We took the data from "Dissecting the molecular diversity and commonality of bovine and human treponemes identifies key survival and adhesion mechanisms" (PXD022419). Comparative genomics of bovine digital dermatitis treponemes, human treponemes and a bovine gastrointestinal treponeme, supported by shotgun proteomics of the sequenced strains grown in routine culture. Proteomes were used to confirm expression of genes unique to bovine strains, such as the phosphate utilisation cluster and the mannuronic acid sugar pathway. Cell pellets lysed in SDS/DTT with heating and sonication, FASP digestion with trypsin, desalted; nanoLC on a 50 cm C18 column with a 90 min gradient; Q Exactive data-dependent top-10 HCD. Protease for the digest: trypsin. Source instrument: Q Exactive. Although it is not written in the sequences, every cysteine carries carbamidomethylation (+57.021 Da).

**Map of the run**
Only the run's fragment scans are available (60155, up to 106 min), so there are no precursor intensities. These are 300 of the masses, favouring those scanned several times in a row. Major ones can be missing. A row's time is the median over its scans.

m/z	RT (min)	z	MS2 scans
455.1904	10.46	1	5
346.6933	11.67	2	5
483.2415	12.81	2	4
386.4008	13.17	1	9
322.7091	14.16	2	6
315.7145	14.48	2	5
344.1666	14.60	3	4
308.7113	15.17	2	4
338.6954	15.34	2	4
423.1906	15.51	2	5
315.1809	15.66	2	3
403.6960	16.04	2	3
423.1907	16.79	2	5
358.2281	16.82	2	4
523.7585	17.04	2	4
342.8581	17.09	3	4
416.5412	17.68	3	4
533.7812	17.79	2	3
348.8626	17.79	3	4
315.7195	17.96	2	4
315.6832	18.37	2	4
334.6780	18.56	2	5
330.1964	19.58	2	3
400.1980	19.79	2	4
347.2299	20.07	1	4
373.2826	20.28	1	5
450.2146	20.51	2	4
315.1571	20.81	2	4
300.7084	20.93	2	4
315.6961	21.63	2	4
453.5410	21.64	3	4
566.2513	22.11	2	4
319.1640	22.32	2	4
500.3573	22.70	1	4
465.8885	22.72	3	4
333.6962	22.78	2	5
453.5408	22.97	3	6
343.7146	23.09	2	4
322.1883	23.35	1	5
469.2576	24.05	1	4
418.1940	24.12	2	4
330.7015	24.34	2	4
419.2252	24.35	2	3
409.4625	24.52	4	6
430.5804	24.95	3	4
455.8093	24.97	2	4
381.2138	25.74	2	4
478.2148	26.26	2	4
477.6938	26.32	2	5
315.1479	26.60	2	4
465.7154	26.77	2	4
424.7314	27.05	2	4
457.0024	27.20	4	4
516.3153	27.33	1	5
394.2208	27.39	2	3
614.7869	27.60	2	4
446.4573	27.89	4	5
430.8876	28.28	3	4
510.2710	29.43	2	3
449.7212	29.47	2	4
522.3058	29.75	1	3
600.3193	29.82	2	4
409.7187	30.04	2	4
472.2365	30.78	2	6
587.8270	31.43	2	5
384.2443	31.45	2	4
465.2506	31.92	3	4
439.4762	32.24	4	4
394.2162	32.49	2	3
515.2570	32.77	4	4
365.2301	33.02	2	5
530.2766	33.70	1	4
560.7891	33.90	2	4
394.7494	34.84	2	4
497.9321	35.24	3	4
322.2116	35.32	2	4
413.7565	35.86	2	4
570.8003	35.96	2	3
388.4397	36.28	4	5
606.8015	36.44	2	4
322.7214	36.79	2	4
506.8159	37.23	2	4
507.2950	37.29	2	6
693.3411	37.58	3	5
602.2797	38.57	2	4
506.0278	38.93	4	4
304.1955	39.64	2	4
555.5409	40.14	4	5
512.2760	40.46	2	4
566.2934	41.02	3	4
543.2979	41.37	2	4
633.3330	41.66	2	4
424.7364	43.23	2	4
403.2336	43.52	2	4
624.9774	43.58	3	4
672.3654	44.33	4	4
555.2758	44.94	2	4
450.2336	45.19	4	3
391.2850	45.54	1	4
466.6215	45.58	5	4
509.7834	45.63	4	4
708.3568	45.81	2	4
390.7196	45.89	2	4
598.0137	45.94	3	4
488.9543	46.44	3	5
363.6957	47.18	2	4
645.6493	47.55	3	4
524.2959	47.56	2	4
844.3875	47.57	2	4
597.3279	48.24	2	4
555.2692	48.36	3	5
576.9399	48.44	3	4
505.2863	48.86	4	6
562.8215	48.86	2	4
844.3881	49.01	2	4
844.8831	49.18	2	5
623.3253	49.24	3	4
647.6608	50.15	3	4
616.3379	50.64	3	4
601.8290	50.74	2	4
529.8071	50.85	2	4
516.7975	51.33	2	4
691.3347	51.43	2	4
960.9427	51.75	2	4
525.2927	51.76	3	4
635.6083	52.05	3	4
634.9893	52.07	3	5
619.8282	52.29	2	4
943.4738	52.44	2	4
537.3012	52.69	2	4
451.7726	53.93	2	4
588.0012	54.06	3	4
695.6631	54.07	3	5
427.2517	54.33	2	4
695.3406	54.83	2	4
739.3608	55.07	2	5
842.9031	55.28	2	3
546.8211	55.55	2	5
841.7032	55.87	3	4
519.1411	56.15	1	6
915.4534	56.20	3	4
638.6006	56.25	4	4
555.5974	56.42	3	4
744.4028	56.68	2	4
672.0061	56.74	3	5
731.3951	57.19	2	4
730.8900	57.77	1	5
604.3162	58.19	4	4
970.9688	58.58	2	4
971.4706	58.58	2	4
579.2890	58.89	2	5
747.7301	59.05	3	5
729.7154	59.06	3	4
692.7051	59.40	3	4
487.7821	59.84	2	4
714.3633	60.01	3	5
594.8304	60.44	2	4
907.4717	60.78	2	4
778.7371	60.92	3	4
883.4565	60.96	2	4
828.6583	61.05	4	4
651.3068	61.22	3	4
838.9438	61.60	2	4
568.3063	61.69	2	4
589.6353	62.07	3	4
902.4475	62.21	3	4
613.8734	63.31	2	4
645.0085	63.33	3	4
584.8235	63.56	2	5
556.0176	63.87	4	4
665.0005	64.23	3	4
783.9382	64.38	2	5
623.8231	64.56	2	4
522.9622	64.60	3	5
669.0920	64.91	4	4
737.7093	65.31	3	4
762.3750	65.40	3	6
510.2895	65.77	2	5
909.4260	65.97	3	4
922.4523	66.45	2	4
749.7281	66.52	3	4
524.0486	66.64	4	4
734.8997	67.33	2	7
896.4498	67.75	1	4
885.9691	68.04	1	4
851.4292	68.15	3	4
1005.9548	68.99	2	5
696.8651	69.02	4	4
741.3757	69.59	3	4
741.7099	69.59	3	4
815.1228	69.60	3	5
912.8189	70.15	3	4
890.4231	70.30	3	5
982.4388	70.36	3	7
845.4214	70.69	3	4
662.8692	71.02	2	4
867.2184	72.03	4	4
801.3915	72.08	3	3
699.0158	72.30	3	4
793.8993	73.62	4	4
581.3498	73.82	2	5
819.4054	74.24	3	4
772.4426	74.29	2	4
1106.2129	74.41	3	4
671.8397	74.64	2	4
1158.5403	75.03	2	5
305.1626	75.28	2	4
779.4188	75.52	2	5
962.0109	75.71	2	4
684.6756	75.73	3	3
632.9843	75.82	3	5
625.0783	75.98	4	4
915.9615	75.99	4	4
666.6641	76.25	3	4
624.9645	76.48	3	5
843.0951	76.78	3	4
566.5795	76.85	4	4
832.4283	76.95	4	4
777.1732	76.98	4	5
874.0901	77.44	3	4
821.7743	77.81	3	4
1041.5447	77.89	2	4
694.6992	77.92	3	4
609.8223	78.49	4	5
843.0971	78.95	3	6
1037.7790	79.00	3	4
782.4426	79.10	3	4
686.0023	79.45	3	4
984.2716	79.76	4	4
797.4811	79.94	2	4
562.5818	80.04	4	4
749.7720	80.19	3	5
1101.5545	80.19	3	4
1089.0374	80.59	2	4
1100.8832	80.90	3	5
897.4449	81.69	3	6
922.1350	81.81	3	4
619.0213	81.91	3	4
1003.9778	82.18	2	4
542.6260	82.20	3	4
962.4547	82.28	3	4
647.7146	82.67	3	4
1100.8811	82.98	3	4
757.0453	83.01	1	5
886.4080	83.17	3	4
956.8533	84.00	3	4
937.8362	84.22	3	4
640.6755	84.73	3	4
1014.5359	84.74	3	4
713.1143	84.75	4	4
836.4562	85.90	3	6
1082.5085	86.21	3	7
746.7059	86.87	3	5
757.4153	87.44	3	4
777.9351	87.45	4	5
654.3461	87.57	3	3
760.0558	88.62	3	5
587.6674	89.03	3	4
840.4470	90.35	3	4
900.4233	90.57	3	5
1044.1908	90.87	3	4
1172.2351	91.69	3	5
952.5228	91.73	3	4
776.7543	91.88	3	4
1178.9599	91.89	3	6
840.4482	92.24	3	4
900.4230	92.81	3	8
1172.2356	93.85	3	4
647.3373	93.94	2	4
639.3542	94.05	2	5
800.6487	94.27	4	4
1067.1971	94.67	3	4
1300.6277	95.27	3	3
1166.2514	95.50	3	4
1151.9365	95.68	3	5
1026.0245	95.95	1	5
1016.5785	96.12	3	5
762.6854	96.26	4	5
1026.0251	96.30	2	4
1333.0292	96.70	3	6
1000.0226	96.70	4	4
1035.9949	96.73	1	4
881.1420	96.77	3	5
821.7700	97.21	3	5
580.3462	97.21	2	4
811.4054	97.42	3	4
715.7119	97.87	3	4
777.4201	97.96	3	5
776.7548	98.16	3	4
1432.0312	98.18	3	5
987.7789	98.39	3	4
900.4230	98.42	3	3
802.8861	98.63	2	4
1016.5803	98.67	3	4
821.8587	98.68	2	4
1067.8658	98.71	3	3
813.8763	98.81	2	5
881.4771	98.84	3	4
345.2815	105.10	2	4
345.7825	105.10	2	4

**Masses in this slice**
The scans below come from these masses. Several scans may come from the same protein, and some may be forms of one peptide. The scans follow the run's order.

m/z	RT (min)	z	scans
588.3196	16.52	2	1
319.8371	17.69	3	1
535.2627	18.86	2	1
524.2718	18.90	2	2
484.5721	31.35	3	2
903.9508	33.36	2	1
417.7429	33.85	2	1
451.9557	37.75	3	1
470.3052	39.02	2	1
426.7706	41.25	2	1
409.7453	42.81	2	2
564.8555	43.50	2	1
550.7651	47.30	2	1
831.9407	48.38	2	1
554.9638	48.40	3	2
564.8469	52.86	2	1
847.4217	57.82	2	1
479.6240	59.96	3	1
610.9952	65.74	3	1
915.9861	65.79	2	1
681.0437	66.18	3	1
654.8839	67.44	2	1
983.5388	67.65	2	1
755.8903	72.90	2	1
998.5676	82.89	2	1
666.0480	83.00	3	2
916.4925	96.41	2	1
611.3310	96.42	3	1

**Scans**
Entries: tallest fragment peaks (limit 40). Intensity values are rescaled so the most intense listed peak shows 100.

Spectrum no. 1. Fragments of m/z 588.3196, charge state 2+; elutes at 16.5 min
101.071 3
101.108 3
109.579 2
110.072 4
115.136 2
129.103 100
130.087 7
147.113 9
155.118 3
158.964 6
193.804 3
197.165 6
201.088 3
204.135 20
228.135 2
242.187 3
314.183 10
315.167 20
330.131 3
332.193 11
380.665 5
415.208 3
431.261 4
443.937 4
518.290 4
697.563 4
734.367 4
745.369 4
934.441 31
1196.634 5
Best candidate: KLAEESSVQGK, 99%
Protein: Methyl-accepting transducer domain-containing protein (HMPREF9195_00031, A0AA87NP90, Treponema medium)
Ions assigned: 147.113 y1; 204.135 y2; 332.193 y3; 431.261 y4; 518.290 y5; 734.367 y7; 934.441 y9; 242.187 b2; 745.369 b7; 129.103 y1-H2O; 130.087 y1-NH3; 314.183 y3-H2O; 315.167 y3-NH3; 101.108 a1; 201.088 internal-AE; 228.135 internal-VQ; 330.131 internal-AEE; 101.071 immonium Q

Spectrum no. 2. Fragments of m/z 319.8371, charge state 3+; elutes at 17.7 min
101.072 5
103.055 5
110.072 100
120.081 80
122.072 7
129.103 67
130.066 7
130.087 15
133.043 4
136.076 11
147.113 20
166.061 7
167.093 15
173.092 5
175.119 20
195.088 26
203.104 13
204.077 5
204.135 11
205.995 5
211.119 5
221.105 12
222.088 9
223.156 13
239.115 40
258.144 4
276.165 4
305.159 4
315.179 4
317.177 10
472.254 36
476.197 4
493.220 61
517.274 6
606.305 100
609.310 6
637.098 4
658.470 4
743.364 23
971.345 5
Best candidate: LTHIGCTR, 99%
Protein: Glutamine-dependent NAD(+) synthetase (nadE, A0A0B7GZR1, Treponema phagedenis)
Ions assigned: 175.119 y1; 276.165 y2; 493.220 y4; 606.305 y5; 743.364 y6; 476.197 y4-NH3; 110.072 immonium H; 133.043 immonium C(cam)

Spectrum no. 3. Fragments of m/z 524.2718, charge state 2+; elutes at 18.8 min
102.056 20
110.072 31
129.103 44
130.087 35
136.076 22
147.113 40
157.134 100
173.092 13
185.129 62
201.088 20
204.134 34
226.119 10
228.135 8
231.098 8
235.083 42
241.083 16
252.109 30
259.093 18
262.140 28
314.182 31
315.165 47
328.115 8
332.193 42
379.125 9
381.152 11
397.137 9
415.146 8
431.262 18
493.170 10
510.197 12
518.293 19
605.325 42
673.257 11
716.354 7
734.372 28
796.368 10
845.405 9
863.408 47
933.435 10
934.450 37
Relative to scan 1, the neutral mass is about 128.10 Da lighter. The peaks in common include scan 1's y1, y2, y3, y4, y5, y7 and y9.
Best candidate: LAEESSVQGK, 99%
Protein: Methyl-accepting transducer domain-containing protein (HMPREF9195_00031, A0AA87NP90, Treponema medium)
Ions assigned: 147.113 y1; 204.134 y2; 332.193 y3; 431.262 y4; 518.293 y5; 605.325 y6; 734.372 y7; 863.408 y8; 934.450 y9; 185.129 b2; 716.354 b7; 129.103 y1-H2O; 130.087 y1-NH3; 314.182 y3-H2O; 315.165 y3-NH3; 845.405 y8-H2O; 157.134 a2; 173.092 internal-AE-CO; 201.088 internal-AE; 228.135 internal-VQ; 231.098 internal-EE-CO; 241.083 internal-EE-H2O; 259.093 internal-EE; 102.056 immonium E
Likely also present: NHEEYLDK (2+, m/z 524.24): 252.109 b2; 262.140 y2; 381.152 b3; 510.197 b4; 673.257 b5; 796.368 y6; 933.435 y7

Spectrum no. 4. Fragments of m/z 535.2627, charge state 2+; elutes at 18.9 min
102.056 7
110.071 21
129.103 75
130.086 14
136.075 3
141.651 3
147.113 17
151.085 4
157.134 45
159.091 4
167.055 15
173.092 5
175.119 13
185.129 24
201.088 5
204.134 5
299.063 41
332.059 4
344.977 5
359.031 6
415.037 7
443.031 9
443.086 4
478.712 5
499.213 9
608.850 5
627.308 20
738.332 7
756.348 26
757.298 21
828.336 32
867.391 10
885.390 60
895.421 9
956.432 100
Against scan 3, the neutral mass is about 21.98 Da heavier. Shared peaks include that scan's b2, y1 and y2. Shifted by that mass: that scan's b7 to 738.332, y7 to 756.348, y8 to 885.390, y9 to 956.432.
Best candidate: LAEESSVQGK and a sodium ion in place of a proton (+21.982 Da), position not fixed by the fragments, 90%
Protein: Methyl-accepting transducer domain-containing protein (HMPREF9195_00031, A0AA87NP90, Treponema medium)
Ions assigned: 147.113 y1; 204.134 y2; 756.348 y7; 885.390 y8; 956.432 y9; 478.712 y9²⁺; 185.129 b2; 738.332 b7; 129.103 y1-H2O; 130.086 y1-NH3; 867.391 y8-H2O; 157.134 a2; 173.092 internal-AE-CO; 201.088 internal-AE; 102.056 immonium E

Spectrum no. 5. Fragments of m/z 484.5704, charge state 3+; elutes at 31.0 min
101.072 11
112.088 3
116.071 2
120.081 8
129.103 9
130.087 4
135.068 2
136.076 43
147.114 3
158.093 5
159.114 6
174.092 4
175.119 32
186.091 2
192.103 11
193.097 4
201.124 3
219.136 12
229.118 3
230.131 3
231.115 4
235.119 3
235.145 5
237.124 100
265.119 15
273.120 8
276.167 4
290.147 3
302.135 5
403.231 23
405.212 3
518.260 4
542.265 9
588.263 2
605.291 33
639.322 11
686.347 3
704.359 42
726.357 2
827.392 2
Best candidate: QFSVYTSPHETR, 99%
Protein: Glutamine-dependent NAD(+) synthetase (nadE, A0A0B7GZR1, Treponema phagedenis)
Ions assigned: 175.119 y1; 276.167 y2; 405.212 y3; 542.265 y4; 639.322 y5; 827.392 y7; 726.357 b6; 158.093 y1-NH3; 101.072 a1; 112.088 immonium R-NH3; 120.081 immonium F; 136.076 immonium Y
Likely also present: TYVSDIDR (2+, m/z 484.74): 265.119 b2; 290.147 y2; 403.231 y3; 518.260 y4; 605.291 y5; 704.359 y6

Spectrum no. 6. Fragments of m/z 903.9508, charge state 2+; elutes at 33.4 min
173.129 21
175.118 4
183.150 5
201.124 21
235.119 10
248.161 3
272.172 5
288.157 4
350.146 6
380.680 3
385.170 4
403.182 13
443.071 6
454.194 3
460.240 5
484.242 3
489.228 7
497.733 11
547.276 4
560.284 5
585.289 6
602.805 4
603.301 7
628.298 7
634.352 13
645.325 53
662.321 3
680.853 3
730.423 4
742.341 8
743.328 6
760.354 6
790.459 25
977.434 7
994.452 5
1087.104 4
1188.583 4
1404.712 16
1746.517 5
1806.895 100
Best candidate: SISDVTPIPHN[+0.9840]GCRPR, 99%
Protein: Small ribosomal subunit protein uS11 (rpsK, A0A0B7H1Z9, Treponema phagedenis)
Ions assigned: 175.118 y1; 272.172 y2; 645.325 y5; 760.354 y6; 994.452 y8; 497.733 y8²⁺; 602.805 y10²⁺; 1404.712 y12; 201.124 b2; 288.157 b3; 403.182 b4; 603.301 b6; 628.298 y5-NH3; 743.328 y6-NH3; 977.434 y8-NH3; 489.228 y8-NH3²⁺; 385.170 b4-H2O; 484.242 b5-H2O; 585.289 b6-H2O; 173.129 a2; 1806.895 prec; 235.119 internal-PH; 350.146 internal-PHN[+0.9840]; 560.284 internal-PIPHN[+0.9840]

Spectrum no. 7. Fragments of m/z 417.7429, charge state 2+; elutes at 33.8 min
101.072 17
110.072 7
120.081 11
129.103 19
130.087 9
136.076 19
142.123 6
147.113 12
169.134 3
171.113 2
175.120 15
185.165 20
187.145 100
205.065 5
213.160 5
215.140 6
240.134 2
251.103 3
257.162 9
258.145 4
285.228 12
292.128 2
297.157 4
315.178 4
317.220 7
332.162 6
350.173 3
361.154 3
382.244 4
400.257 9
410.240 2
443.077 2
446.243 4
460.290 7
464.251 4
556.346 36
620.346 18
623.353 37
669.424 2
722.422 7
Best candidate: TLGVM[+15.9949]GLK, 99%
Protein: Small ribosomal subunit protein uS11 (rpsK, A0A0B7H1Z9, Treponema phagedenis)
Ions assigned: 147.113 y1; 317.220 y3; 464.251 y4; 620.346 y6; 215.140 b2; 129.103 y1-H2O; 130.087 y1-NH3; 400.257 y4-CH4SO; 446.243 y4-H2O; 556.346 y6-CH4SO; 187.145 a2; 361.154 internal-GVM[+15.9949]G

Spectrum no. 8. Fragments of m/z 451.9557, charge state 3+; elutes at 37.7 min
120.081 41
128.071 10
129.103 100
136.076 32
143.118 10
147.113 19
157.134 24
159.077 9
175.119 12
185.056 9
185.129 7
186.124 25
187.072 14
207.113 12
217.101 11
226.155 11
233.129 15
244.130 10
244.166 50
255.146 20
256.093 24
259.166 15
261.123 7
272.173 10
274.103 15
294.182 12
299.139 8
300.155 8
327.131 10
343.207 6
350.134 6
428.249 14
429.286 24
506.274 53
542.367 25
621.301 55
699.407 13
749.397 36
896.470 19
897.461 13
Best candidate: KDLAITGIIGKPK, 99%
Protein: Redox-sensing transcriptional repressor Rex (rex, A0A0B7GWT5, Treponema phagedenis)
Ions assigned: 147.113 y1; 244.166 y2; 429.286 y4; 542.367 y5; 244.130 b2; 428.249 b4; 699.407 b7; 129.103 y1-H2O; 226.155 y2-H2O
Likely also present: IADSAFKDYAPR (3+, m/z 451.90): 175.119 y1; 185.129 b2; 272.173 y2; 300.155 b3; 343.207 y3; 506.274 y4; 621.301 y5; 749.397 y6; 896.470 y7

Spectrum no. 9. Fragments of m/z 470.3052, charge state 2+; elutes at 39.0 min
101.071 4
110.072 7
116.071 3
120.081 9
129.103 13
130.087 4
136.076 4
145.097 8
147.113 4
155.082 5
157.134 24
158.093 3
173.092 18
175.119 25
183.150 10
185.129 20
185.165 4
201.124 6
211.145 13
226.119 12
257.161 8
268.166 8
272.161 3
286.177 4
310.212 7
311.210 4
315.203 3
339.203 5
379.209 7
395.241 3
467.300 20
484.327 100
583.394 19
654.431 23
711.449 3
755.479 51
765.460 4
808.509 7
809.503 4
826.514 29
Best candidate: IATAVPIVR, 99%
Protein: Glutamine-dependent NAD(+) synthetase (nadE, A0A0B7GZR1, Treponema phagedenis)
Ions assigned: 175.119 y1; 484.327 y4; 583.394 y5; 654.431 y6; 755.479 y7; 826.514 y8; 185.129 b2; 286.177 b3; 158.093 y1-NH3; 257.161 y2-NH3; 467.300 y4-NH3; 808.509 y8-H2O; 268.166 b3-H2O; 339.203 b4-H2O; 157.134 a2; 145.097 internal-AT-CO; 155.082 internal-AT-H2O; 173.092 internal-AT; 183.150 internal-PI-CO; 211.145 internal-PI; 272.161 internal-TAV; 310.212 internal-VPI

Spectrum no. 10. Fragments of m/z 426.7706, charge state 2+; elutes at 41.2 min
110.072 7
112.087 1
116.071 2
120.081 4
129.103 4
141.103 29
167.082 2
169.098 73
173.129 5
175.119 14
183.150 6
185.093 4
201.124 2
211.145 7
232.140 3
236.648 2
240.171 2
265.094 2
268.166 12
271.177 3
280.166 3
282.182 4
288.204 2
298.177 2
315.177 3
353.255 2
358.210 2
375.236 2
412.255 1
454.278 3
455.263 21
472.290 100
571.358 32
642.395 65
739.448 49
Best candidate: IPAVPSIR, 99%
Protein: Redox-sensing transcriptional repressor Rex (rex, A0A0B7GWT5, Treponema phagedenis)
Ions assigned: 175.119 y1; 288.204 y2; 375.236 y3; 472.290 y4; 236.648 y4²⁺; 571.358 y5; 642.395 y6; 739.448 y7; 211.145 b2; 282.182 b3; 271.177 y2-NH3; 358.210 y3-NH3; 454.278 y4-H2O; 455.263 y4-NH3; 183.150 a2; 141.103 internal-PA-CO; 167.082 internal-PS-H2O; 169.098 internal-PA; 173.129 internal-SI-CO; 185.093 internal-PS; 201.124 internal-SI; 268.166 internal-PAV; 280.166 internal-PSI-H2O; 298.177 internal-PSI; 112.087 immonium R-NH3

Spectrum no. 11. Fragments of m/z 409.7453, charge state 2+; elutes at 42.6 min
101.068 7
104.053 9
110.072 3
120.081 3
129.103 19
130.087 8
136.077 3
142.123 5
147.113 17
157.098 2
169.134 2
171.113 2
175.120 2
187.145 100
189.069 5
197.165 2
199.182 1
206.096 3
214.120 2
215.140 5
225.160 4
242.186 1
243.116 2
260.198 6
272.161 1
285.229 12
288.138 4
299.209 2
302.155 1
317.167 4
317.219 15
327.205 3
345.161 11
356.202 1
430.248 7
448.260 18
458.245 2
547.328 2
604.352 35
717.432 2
Relative to scan 7, this peptide measures about 16.00 Da lighter. Shared peaks include scan 7's b2, y1 and y3. Shifted by that mass: scan 7's y4 to 448.260, y6 to 604.352.
Best candidate: TLGVMGLK, 99%
Protein: Small ribosomal subunit protein uS11 (rpsK, A0A0B7H1Z9, Treponema phagedenis)
Ions assigned: 147.113 y1; 260.198 y2; 317.219 y3; 448.260 y4; 547.328 y5; 604.352 y6; 717.432 y7; 215.140 b2; 272.161 b3; 129.103 y1-H2O; 130.087 y1-NH3; 242.186 y2-H2O; 299.209 y3-H2O; 430.248 y4-H2O; 187.145 a2; 157.098 internal-GV; 171.113 internal-LG; 189.069 internal-MG; 288.138 internal-GVM; 302.155 internal-MGL; 345.161 internal-GVMG; 104.053 immonium M

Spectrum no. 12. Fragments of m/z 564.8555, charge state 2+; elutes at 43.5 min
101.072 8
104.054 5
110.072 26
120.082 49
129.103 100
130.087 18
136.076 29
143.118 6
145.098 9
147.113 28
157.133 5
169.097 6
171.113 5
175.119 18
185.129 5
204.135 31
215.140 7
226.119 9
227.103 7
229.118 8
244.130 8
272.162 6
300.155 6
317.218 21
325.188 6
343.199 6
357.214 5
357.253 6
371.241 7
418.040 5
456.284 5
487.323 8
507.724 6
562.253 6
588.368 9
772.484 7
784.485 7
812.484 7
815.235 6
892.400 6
Compared with scan 8, this peptide measures about 225.15 Da lighter. Recurring here: that scan's b2 and y1. Shifted by that mass: scan 8's y4 to 204.135 (y2 here), y5 to 317.218 (y3 here).
Best candidate: KDLAITGIIGK, 99%
Protein: Redox-sensing transcriptional repressor Rex (rex, A0A0B7GWT5, Treponema phagedenis)
Ions assigned: 147.113 y1; 204.135 y2; 317.218 y3; 487.323 y5; 588.368 y6; 772.484 y8; 244.130 b2; 357.214 b3; 812.484 b8; 129.103 y1-H2O; 130.087 y1-NH3; 226.119 b2-H2O; 227.103 b2-NH3; 272.162 internal-ITG; 300.155 internal-DLA; 343.199 internal-AITG

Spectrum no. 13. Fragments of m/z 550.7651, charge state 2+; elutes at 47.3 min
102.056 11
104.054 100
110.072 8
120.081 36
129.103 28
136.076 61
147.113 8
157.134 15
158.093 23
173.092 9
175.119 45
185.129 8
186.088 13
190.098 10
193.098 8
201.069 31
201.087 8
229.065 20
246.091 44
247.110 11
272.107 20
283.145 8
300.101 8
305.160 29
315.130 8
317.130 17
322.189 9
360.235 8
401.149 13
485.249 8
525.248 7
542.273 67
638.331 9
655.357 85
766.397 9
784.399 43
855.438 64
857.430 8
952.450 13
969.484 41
Best candidate: MNAELGYFR, 99%
Protein: Glutamine-dependent NAD(+) synthetase (nadE, A0A0B7GZR1, Treponema phagedenis)
Ions assigned: 175.119 y1; 322.189 y2; 485.249 y3; 542.273 y4; 655.357 y5; 784.399 y6; 855.438 y7; 969.484 y8; 246.091 b2; 317.130 b3; 158.093 y1-NH3; 305.160 y2-NH3; 525.248 y4-NH3; 638.331 y5-NH3; 766.397 y6-H2O; 952.450 y8-NH3; 229.065 b2-NH3; 300.101 b3-NH3; 173.092 internal-AE-CO; 186.088 internal-NA; 201.087 internal-AE; 315.130 internal-NAE; 102.056 immonium E; 104.054 immonium M; 120.081 immonium F; 136.076 immonium Y

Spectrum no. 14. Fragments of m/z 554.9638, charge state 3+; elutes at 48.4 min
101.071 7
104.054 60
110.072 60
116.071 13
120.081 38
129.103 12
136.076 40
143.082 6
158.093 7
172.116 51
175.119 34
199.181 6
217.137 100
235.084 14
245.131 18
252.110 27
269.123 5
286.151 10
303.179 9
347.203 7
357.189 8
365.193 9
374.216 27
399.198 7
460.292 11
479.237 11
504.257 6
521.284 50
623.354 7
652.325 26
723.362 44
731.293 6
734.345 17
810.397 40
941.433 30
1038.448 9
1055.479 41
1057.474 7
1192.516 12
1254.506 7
Best candidate: STPFAAQTVAETAIQK, 60%; else other, 40%
Protein: Small ribosomal subunit protein uS11 (rpsK, A0A0B7H1Z9, Treponema phagedenis), if the peptide is right
Ions assigned: 129.103 y1-H2O; 101.071 immonium Q; 120.081 immonium F
Likely also present: MIINHNMSAMFAQR (3+, m/z 555.27): 175.119 y1; 245.131 b2; 303.179 y2; 374.216 y3; 521.284 y4; 652.325 y5; 723.362 b6; 810.397 y7; 941.433 b8; 1055.479 y9

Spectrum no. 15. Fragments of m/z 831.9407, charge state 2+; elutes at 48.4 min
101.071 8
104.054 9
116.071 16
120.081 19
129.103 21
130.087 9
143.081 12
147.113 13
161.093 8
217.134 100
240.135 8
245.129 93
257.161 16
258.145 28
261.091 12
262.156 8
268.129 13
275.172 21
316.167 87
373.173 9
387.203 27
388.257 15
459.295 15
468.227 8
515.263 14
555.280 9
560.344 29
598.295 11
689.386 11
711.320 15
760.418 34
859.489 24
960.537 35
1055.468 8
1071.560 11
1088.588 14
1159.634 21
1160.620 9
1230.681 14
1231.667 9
Best candidate: STPFAAQTVAETAIQK, 99%
Protein: Small ribosomal subunit protein uS11 (rpsK, A0A0B7H1Z9, Treponema phagedenis)
Ions assigned: 147.113 y1; 275.172 y2; 388.257 y3; 459.295 y4; 560.344 y5; 689.386 y6; 760.418 y7; 859.489 y8; 960.537 y9; 1088.588 y10; 1159.634 y11; 1230.681 y12; 129.103 y1-H2O; 130.087 y1-NH3; 257.161 y2-H2O; 1071.560 y10-NH3; 268.129 b3-H2O; 161.093 a2; 258.145 a3; 316.167 internal-PFA; 373.173 internal-AETA; 387.203 internal-PFAA; 515.263 internal-PFAAQ; 101.071 immonium Q; 120.081 immonium F

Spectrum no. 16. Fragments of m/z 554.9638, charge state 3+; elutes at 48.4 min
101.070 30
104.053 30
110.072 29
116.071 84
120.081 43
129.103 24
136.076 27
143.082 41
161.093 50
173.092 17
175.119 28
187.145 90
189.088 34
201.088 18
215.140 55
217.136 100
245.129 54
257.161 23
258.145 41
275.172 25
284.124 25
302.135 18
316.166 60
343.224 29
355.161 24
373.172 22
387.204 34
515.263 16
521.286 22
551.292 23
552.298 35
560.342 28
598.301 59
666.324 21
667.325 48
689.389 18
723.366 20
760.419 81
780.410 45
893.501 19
The same neutral mass as scan 15, in a different charge state and at about the same time. The peaks in common include scan 15's y2, y5, y6 and y7.
Best candidate: STPFAAQTVAETAIQK, 90%
Protein: Small ribosomal subunit protein uS11 (rpsK, A0A0B7H1Z9, Treponema phagedenis)
Ions assigned: 275.172 y2; 560.342 y5; 689.389 y6; 760.419 y7; 189.088 b2; 129.103 y1-H2O; 257.161 y2-H2O; 161.093 a2; 258.145 a3; 284.124 internal-AET-H2O; 302.135 internal-AET; 316.166 internal-PFA; 373.172 internal-AETA; 387.204 internal-PFAA; 515.263 internal-PFAAQ; 120.081 immonium F

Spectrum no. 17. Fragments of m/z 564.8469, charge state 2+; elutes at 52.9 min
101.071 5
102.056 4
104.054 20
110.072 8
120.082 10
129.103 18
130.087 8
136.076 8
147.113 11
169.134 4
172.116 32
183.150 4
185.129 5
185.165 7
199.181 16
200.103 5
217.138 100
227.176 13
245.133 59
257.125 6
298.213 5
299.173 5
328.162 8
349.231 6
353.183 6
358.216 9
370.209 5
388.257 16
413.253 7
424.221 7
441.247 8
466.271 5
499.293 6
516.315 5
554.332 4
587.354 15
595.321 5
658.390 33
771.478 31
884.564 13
Best candidate: MLILAAQGLAK, 99%
Protein: Glutamine-dependent NAD(+) synthetase (nadE, A0A0B7GZR1, Treponema phagedenis)
Ions assigned: 147.113 y1; 388.257 y4; 516.315 y5; 587.354 y6; 658.390 y7; 771.478 y8; 884.564 y9; 245.133 b2; 358.216 b3; 129.103 y1-H2O; 130.087 y1-NH3; 499.293 y5-NH3; 217.138 a2; 185.129 internal-LA; 199.181 internal-LI-CO; 200.103 internal-AQ; 227.176 internal-LI; 257.125 internal-AQG; 298.213 internal-ILA; 299.173 internal-QGL; 328.162 internal-AAQG; 370.209 internal-AQGL; 101.071 immonium Q; 104.054 immonium M

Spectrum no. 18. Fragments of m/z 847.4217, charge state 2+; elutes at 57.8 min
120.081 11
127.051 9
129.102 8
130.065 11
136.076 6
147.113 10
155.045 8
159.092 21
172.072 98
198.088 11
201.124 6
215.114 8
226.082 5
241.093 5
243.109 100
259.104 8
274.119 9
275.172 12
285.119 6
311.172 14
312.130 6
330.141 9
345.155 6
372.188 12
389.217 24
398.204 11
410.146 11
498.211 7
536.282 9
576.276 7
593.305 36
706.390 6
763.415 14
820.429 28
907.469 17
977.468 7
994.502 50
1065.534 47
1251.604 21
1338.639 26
Best candidate: GNALSWASSGGLGFNGAK, 99%
Protein: Small ribosomal subunit protein uS11 (rpsK, A0A0B7H1Z9, Treponema phagedenis)
Ions assigned: 147.113 y1; 275.172 y3; 389.217 y4; 536.282 y5; 593.305 y6; 706.390 y7; 763.415 y8; 820.429 y9; 907.469 y10; 994.502 y11; 1065.534 y12; 1251.604 y13; 1338.639 y14; 172.072 b2; 243.109 b3; 129.102 y1-H2O; 201.124 y2-NH3; 372.188 y4-NH3; 576.276 y6-NH3; 977.468 y11-NH3; 155.045 b2-NH3; 226.082 b3-NH3; 215.114 a3; 274.119 internal-SW; 345.155 internal-SWA; 120.081 immonium F; 159.092 immonium W

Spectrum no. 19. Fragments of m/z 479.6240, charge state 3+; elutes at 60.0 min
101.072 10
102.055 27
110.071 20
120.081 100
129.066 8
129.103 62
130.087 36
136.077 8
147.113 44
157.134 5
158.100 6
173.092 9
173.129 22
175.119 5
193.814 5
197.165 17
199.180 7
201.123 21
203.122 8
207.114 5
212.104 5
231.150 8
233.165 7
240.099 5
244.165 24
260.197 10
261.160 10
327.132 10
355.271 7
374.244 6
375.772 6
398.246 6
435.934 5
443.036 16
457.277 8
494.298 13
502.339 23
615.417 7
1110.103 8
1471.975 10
Best candidate: KLLFLAEQSFIK, 99%
Protein: Glutamine-dependent NAD(+) synthetase (nadE, A0A0B7GZR1, Treponema phagedenis)
Ions assigned: 147.113 y1; 260.197 y2; 494.298 y4; 355.271 b3; 502.339 b4; 129.103 y1-H2O; 130.087 y1-NH3; 374.244 internal-LLF; 101.072 immonium Q; 102.055 immonium E; 120.081 immonium F

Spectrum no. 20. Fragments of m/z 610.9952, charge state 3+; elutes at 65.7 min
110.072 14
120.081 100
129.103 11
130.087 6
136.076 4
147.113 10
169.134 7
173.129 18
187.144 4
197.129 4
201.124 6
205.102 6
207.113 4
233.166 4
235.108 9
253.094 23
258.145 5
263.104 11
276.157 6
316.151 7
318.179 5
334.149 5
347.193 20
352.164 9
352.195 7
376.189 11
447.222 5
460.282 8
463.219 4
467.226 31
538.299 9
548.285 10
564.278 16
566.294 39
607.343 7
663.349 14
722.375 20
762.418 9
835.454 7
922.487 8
Best candidate: TIHDVPVFSIDFIAEK, 99%
Protein: Redox-sensing transcriptional repressor Rex (rex, A0A0B7GWT5, Treponema phagedenis)
Ions assigned: 147.113 y1; 276.157 y2; 347.193 y3; 460.282 y4; 607.343 y5; 722.375 y6; 835.454 y7; 922.487 y8; 352.195 b3; 467.226 b4; 566.294 b5; 663.349 b6; 762.418 b7; 129.103 y1-H2O; 130.087 y1-NH3; 258.145 y2-H2O; 197.129 b2-H2O; 548.285 b5-H2O; 187.144 a2; 538.299 a5; 173.129 internal-SI-CO; 201.124 internal-SI; 207.113 internal-FS-CO; 235.108 internal-FS; 253.094 internal-HD; 263.104 internal-DF; 316.151 internal-SID; 352.164 internal-HDV; 376.189 internal-IDF; 447.222 internal-DFIA; 463.219 internal-FSID; 110.072 immonium H; 120.081 immonium F

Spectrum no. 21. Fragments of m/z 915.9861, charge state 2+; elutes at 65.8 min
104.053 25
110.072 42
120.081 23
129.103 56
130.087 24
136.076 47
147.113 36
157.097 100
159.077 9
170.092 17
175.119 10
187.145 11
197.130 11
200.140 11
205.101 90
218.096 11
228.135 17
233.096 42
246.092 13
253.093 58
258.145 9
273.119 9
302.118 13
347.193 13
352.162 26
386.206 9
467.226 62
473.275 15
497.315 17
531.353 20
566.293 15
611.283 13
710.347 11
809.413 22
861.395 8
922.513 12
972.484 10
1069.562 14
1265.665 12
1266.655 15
The same neutral mass as scan 20, in a different charge state and at about the same time. Shared peaks include that scan's b4, b5, y1 and y3.
Best candidate: TIHDVPVFSIDFIAEK, 90%
Protein: Redox-sensing transcriptional repressor Rex (rex, A0A0B7GWT5, Treponema phagedenis)
Ions assigned: 147.113 y1; 347.193 y3; 1069.562 y9; 1265.665 y11; 467.226 b4; 566.293 b5; 129.103 y1-H2O; 130.087 y1-NH3; 258.145 y2-H2O; 197.130 b2-H2O; 187.145 a2; 352.162 internal-HDV; 110.072 immonium H; 120.081 immonium F

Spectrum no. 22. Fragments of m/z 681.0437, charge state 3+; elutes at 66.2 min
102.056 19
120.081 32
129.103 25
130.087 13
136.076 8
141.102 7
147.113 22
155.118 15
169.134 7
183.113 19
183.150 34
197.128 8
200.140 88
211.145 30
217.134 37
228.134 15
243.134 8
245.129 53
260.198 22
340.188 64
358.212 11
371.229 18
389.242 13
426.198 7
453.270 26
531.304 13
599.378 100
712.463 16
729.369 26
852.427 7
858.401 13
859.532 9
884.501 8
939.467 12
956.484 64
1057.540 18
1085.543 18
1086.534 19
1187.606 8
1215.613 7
Best candidate: NLFRPVNDEPFIPIELK, 99%
Protein: Glutamine-dependent NAD(+) synthetase (nadE, A0A0B7GZR1, Treponema phagedenis)
Ions assigned: 147.113 y1; 260.198 y2; 389.242 y3; 599.378 y5; 712.463 y6; 859.532 y7; 228.134 b2; 531.304 b4; 1085.543 b9; 129.103 y1-H2O; 130.087 y1-NH3; 371.229 y3-H2O; 939.467 b8-NH3; 200.140 a2; 1057.540 a9; 169.134 internal-PV-CO; 183.150 internal-IP-CO; 197.128 internal-PV; 211.145 internal-IP; 217.134 internal-PF-CO; 243.134 internal-IE; 245.129 internal-PF; 340.188 internal-PIE; 358.212 internal-PFI; 426.198 internal-PVND; 453.270 internal-IPIE; 102.056 immonium E; 120.081 immonium F

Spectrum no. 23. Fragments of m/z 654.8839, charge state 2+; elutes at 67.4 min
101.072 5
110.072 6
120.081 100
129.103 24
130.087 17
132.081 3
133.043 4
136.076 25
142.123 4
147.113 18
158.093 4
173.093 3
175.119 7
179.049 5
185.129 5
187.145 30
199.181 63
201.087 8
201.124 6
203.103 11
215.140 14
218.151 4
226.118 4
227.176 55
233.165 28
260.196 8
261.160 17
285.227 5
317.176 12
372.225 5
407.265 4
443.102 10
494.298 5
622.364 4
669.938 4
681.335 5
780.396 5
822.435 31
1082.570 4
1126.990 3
Relative to scan 19, the neutral mass is about 128.10 Da lighter. Recurring here: scan 19's y1, y2 and y4. Moved by the same mass: that scan's b3 to 227.176 (b2 here).
Best candidate: LLFLAEQSFIK, 99%
Protein: Glutamine-dependent NAD(+) synthetase (nadE, A0A0B7GZR1, Treponema phagedenis)
Ions assigned: 147.113 y1; 260.196 y2; 407.265 y3; 494.298 y4; 622.364 y5; 822.435 y7; 227.176 b2; 129.103 y1-H2O; 130.087 y1-NH3; 199.181 a2; 173.093 internal-AE-CO; 185.129 internal-LA; 201.087 internal-AE; 233.165 internal-LF-CO; 261.160 internal-LF; 101.072 immonium Q; 120.081 immonium F

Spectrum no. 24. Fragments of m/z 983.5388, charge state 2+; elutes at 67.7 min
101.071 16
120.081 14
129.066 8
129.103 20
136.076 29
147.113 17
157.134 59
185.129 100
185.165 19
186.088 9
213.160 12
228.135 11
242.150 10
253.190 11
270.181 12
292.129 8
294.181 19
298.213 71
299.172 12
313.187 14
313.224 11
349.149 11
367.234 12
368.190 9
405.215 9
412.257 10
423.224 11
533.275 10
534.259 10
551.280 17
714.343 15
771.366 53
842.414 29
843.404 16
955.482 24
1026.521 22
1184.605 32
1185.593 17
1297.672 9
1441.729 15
Best candidate: AIIVGAGSLGTALAGYQEFK, 99%
Protein: Redox-sensing transcriptional repressor Rex (rex, A0A0B7GWT5, Treponema phagedenis)
Ions assigned: 147.113 y1; 294.181 y2; 423.224 y3; 551.280 y4; 714.343 y5; 771.366 y6; 842.414 y7; 955.482 y8; 1026.521 y9; 1184.605 y11; 1297.672 y12; 1441.729 y14; 185.129 b2; 298.213 b3; 129.103 y1-H2O; 405.215 y3-H2O; 533.275 y4-H2O; 534.259 y4-NH3; 157.134 a2; 129.066 internal-GA; 185.165 internal-IV-CO; 186.088 internal-GAG; 213.160 internal-IV; 228.135 internal-VGA; 242.150 internal-LAG; 270.181 internal-IVG; 292.129 internal-YQ; 313.187 internal-ALAG; 349.149 internal-GYQ; 101.071 immonium Q; 120.081 immonium F; 136.076 immonium Y

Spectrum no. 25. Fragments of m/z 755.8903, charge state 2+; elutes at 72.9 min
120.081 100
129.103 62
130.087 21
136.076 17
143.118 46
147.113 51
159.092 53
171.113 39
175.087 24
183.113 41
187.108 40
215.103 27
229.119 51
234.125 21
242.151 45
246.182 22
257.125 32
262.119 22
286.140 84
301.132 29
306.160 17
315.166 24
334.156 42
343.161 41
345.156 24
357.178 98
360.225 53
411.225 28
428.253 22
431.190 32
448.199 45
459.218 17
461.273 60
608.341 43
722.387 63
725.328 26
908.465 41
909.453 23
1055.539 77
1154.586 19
Best candidate: AGIDVFWNFTNVK, 99%
Protein: Redox-sensing transcriptional repressor Rex (rex, A0A0B7GWT5, Treponema phagedenis)
Ions assigned: 147.113 y1; 246.182 y2; 360.225 y3; 461.273 y4; 608.341 y5; 722.387 y6; 908.465 y7; 1055.539 y8; 242.151 b3; 357.178 b4; 129.103 y1-H2O; 130.087 y1-NH3; 143.118 internal-GI-CO; 171.113 internal-GI; 187.108 internal-DV-CO; 215.103 internal-DV; 229.119 internal-ID; 234.125 internal-NF-CO; 262.119 internal-NF; 286.140 internal-GID; 301.132 internal-WN; 306.160 internal-FW-CO; 315.166 internal-TNV; 334.156 internal-FW; 448.199 internal-FWN; 120.081 immonium F; 159.092 immonium W

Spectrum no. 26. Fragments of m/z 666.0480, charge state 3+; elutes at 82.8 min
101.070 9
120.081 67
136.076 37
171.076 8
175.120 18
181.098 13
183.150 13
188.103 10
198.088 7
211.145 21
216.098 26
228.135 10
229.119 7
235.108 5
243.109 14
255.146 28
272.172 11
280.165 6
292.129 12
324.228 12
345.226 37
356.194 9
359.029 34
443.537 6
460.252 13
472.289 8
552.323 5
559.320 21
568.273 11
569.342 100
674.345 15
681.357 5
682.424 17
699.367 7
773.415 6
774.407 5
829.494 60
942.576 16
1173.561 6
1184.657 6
Best candidate: NTAADLIINQLFIPSLPR, 99%
Protein: Glutamine-dependent NAD(+) synthetase (nadE, A0A0B7GZR1, Treponema phagedenis)
Ions assigned: 175.120 y1; 272.172 y2; 472.289 y4; 569.342 y5; 682.424 y6; 829.494 y7; 942.576 y8; 216.098 b2; 699.367 b7; 255.146 y2-NH3; 228.135 y4-NH3²⁺; 198.088 b2-H2O; 568.273 b6-H2O; 681.357 b7-H2O; 188.103 a2; 183.150 internal-IP-CO; 211.145 internal-IP; 229.119 internal-DL; 243.109 internal-NQ; 356.194 internal-INQ; 101.070 immonium Q; 120.081 immonium F

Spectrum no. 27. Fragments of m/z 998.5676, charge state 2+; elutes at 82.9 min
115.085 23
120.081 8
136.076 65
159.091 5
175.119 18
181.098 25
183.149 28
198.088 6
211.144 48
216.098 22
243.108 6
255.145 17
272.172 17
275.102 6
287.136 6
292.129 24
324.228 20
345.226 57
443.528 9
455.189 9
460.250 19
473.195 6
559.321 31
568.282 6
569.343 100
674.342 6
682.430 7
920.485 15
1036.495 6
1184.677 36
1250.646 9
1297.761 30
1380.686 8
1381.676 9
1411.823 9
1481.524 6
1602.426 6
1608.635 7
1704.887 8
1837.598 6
Same neutral mass as scan 26, at another charge and at about the same time. Shared peaks include scan 26's b2, y1, y2, y5 and y6.
Best candidate: NTAADLIINQLFIPSLPR, 99%
Protein: Glutamine-dependent NAD(+) synthetase (nadE, A0A0B7GZR1, Treponema phagedenis)
Ions assigned: 175.119 y1; 272.172 y2; 569.343 y5; 682.430 y6; 1184.677 y10; 1297.761 y11; 216.098 b2; 287.136 b3; 473.195 b5; 255.145 y2-NH3; 198.088 b2-H2O; 455.189 b5-H2O; 120.081 immonium F

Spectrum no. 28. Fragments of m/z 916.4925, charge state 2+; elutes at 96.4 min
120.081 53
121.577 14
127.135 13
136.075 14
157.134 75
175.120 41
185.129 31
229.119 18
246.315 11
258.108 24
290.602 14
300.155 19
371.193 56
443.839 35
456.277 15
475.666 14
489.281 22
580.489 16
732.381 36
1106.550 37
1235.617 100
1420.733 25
Best candidate: ALIDAIENFLGWNTVR, 90%
Protein: Redox-sensing transcriptional repressor Rex (rex, A0A0B7GWT5, Treponema phagedenis)
Ions assigned: 175.120 y1; 489.281 y4; 732.381 y6; 1235.617 y10; 185.129 b2; 157.134 a2; 229.119 internal-ID; 300.155 internal-IDA; 120.081 immonium F

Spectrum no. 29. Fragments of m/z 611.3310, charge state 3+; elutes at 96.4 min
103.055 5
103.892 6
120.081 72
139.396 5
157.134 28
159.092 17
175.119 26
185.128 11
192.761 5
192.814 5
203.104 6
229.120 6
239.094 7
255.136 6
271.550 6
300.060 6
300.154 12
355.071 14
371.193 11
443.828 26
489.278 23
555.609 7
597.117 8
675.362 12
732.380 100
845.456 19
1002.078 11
Same neutral mass as scan 28, in a different charge state and at about the same time. The peaks in common include scan 28's b2, y1, y4 and y6.
Best candidate: ALIDAIENFLGWNTVR, 90%
Protein: Redox-sensing transcriptional repressor Rex (rex, A0A0B7GWT5, Treponema phagedenis)
Ions assigned: 175.119 y1; 489.278 y4; 675.362 y5; 732.380 y6; 845.456 y7; 185.128 b2; 157.134 a2; 229.120 internal-ID; 300.154 internal-IDA; 120.081 immonium F; 159.092 immonium W

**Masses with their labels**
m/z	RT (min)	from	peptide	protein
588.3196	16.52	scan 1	KLAEESSVQGK	Methyl-accepting transducer domain-containing protein (A0AA87NP90)
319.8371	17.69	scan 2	LTHIGCTR	nadE
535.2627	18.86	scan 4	LAEESSVQGK and a sodium ion in place of a proton (+21.982 Da), position not fixed by the fragments	Methyl-accepting transducer domain-containing protein (A0AA87NP90)
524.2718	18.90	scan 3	LAEESSVQGK	Methyl-accepting transducer domain-containing protein (A0AA87NP90)
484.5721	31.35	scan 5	QFSVYTSPHETR	nadE
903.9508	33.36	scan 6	SISDVTPIPHN[+0.9840]GCRPR	rpsK
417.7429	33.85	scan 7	TLGVM[+15.9949]GLK	rpsK
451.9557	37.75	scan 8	KDLAITGIIGKPK	rex
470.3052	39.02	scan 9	IATAVPIVR	nadE
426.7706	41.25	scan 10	IPAVPSIR	rex
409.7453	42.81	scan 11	TLGVMGLK	rpsK
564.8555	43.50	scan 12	KDLAITGIIGK	rex
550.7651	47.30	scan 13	MNAELGYFR	nadE
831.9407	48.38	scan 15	STPFAAQTVAETAIQK	rpsK
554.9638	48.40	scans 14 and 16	STPFAAQTVAETAIQK	rpsK
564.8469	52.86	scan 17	MLILAAQGLAK	nadE
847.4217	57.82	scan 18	GNALSWASSGGLGFNGAK	rpsK
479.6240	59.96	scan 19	KLLFLAEQSFIK	nadE
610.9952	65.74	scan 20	TIHDVPVFSIDFIAEK	rex
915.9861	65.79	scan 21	TIHDVPVFSIDFIAEK	rex
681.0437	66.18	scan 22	NLFRPVNDEPFIPIELK	nadE
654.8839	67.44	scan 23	LLFLAEQSFIK	nadE
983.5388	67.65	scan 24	AIIVGAGSLGTALAGYQEFK	rex
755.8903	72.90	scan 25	AGIDVFWNFTNVK	rex
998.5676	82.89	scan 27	NTAADLIINQLFIPSLPR	nadE
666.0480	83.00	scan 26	NTAADLIINQLFIPSLPR	nadE
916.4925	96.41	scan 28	ALIDAIENFLGWNTVR	rex
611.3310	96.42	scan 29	ALIDAIENFLGWNTVR	rex

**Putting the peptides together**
- Scans 1, 3 and 4: 2 peptides of Methyl-accepting transducer domain-containing protein (HMPREF9195_00031, A0AA87NP90, Treponema medium). These scans cover residues 461-471 of its 615 residues.
- Scans 2, 5, 9, 13, 17, 19, 22, 23, 26 and 27: 9 peptides of Glutamine-dependent NAD(+) synthetase (nadE, A0A0B7GZR1, Treponema phagedenis). These scans cover residues 1-18, 123-134, 169-186, 295-311, 324-334, 336-343 and 566-577 of its 646 residues.
- Scans 6, 7, 11, 15, 16 and 18: 4 peptides of Small ribosomal subunit protein uS11 (rpsK, A0A0B7H1Z9, Treponema phagedenis). These scans cover residues 36-53, 55-70, 96-103 and 106-121 of its 126 residues. Scan 14 may belong here too.
- Scans 8, 10, 12, 20, 21, 24, 25, 28 and 29: 7 peptides of Redox-sensing transcriptional repressor Rex (rex, A0A0B7GWT5, Treponema phagedenis). These scans cover residues 6-13, 51-63, 70-85, 87-106, 126-141 and 169-181 of its 212 residues.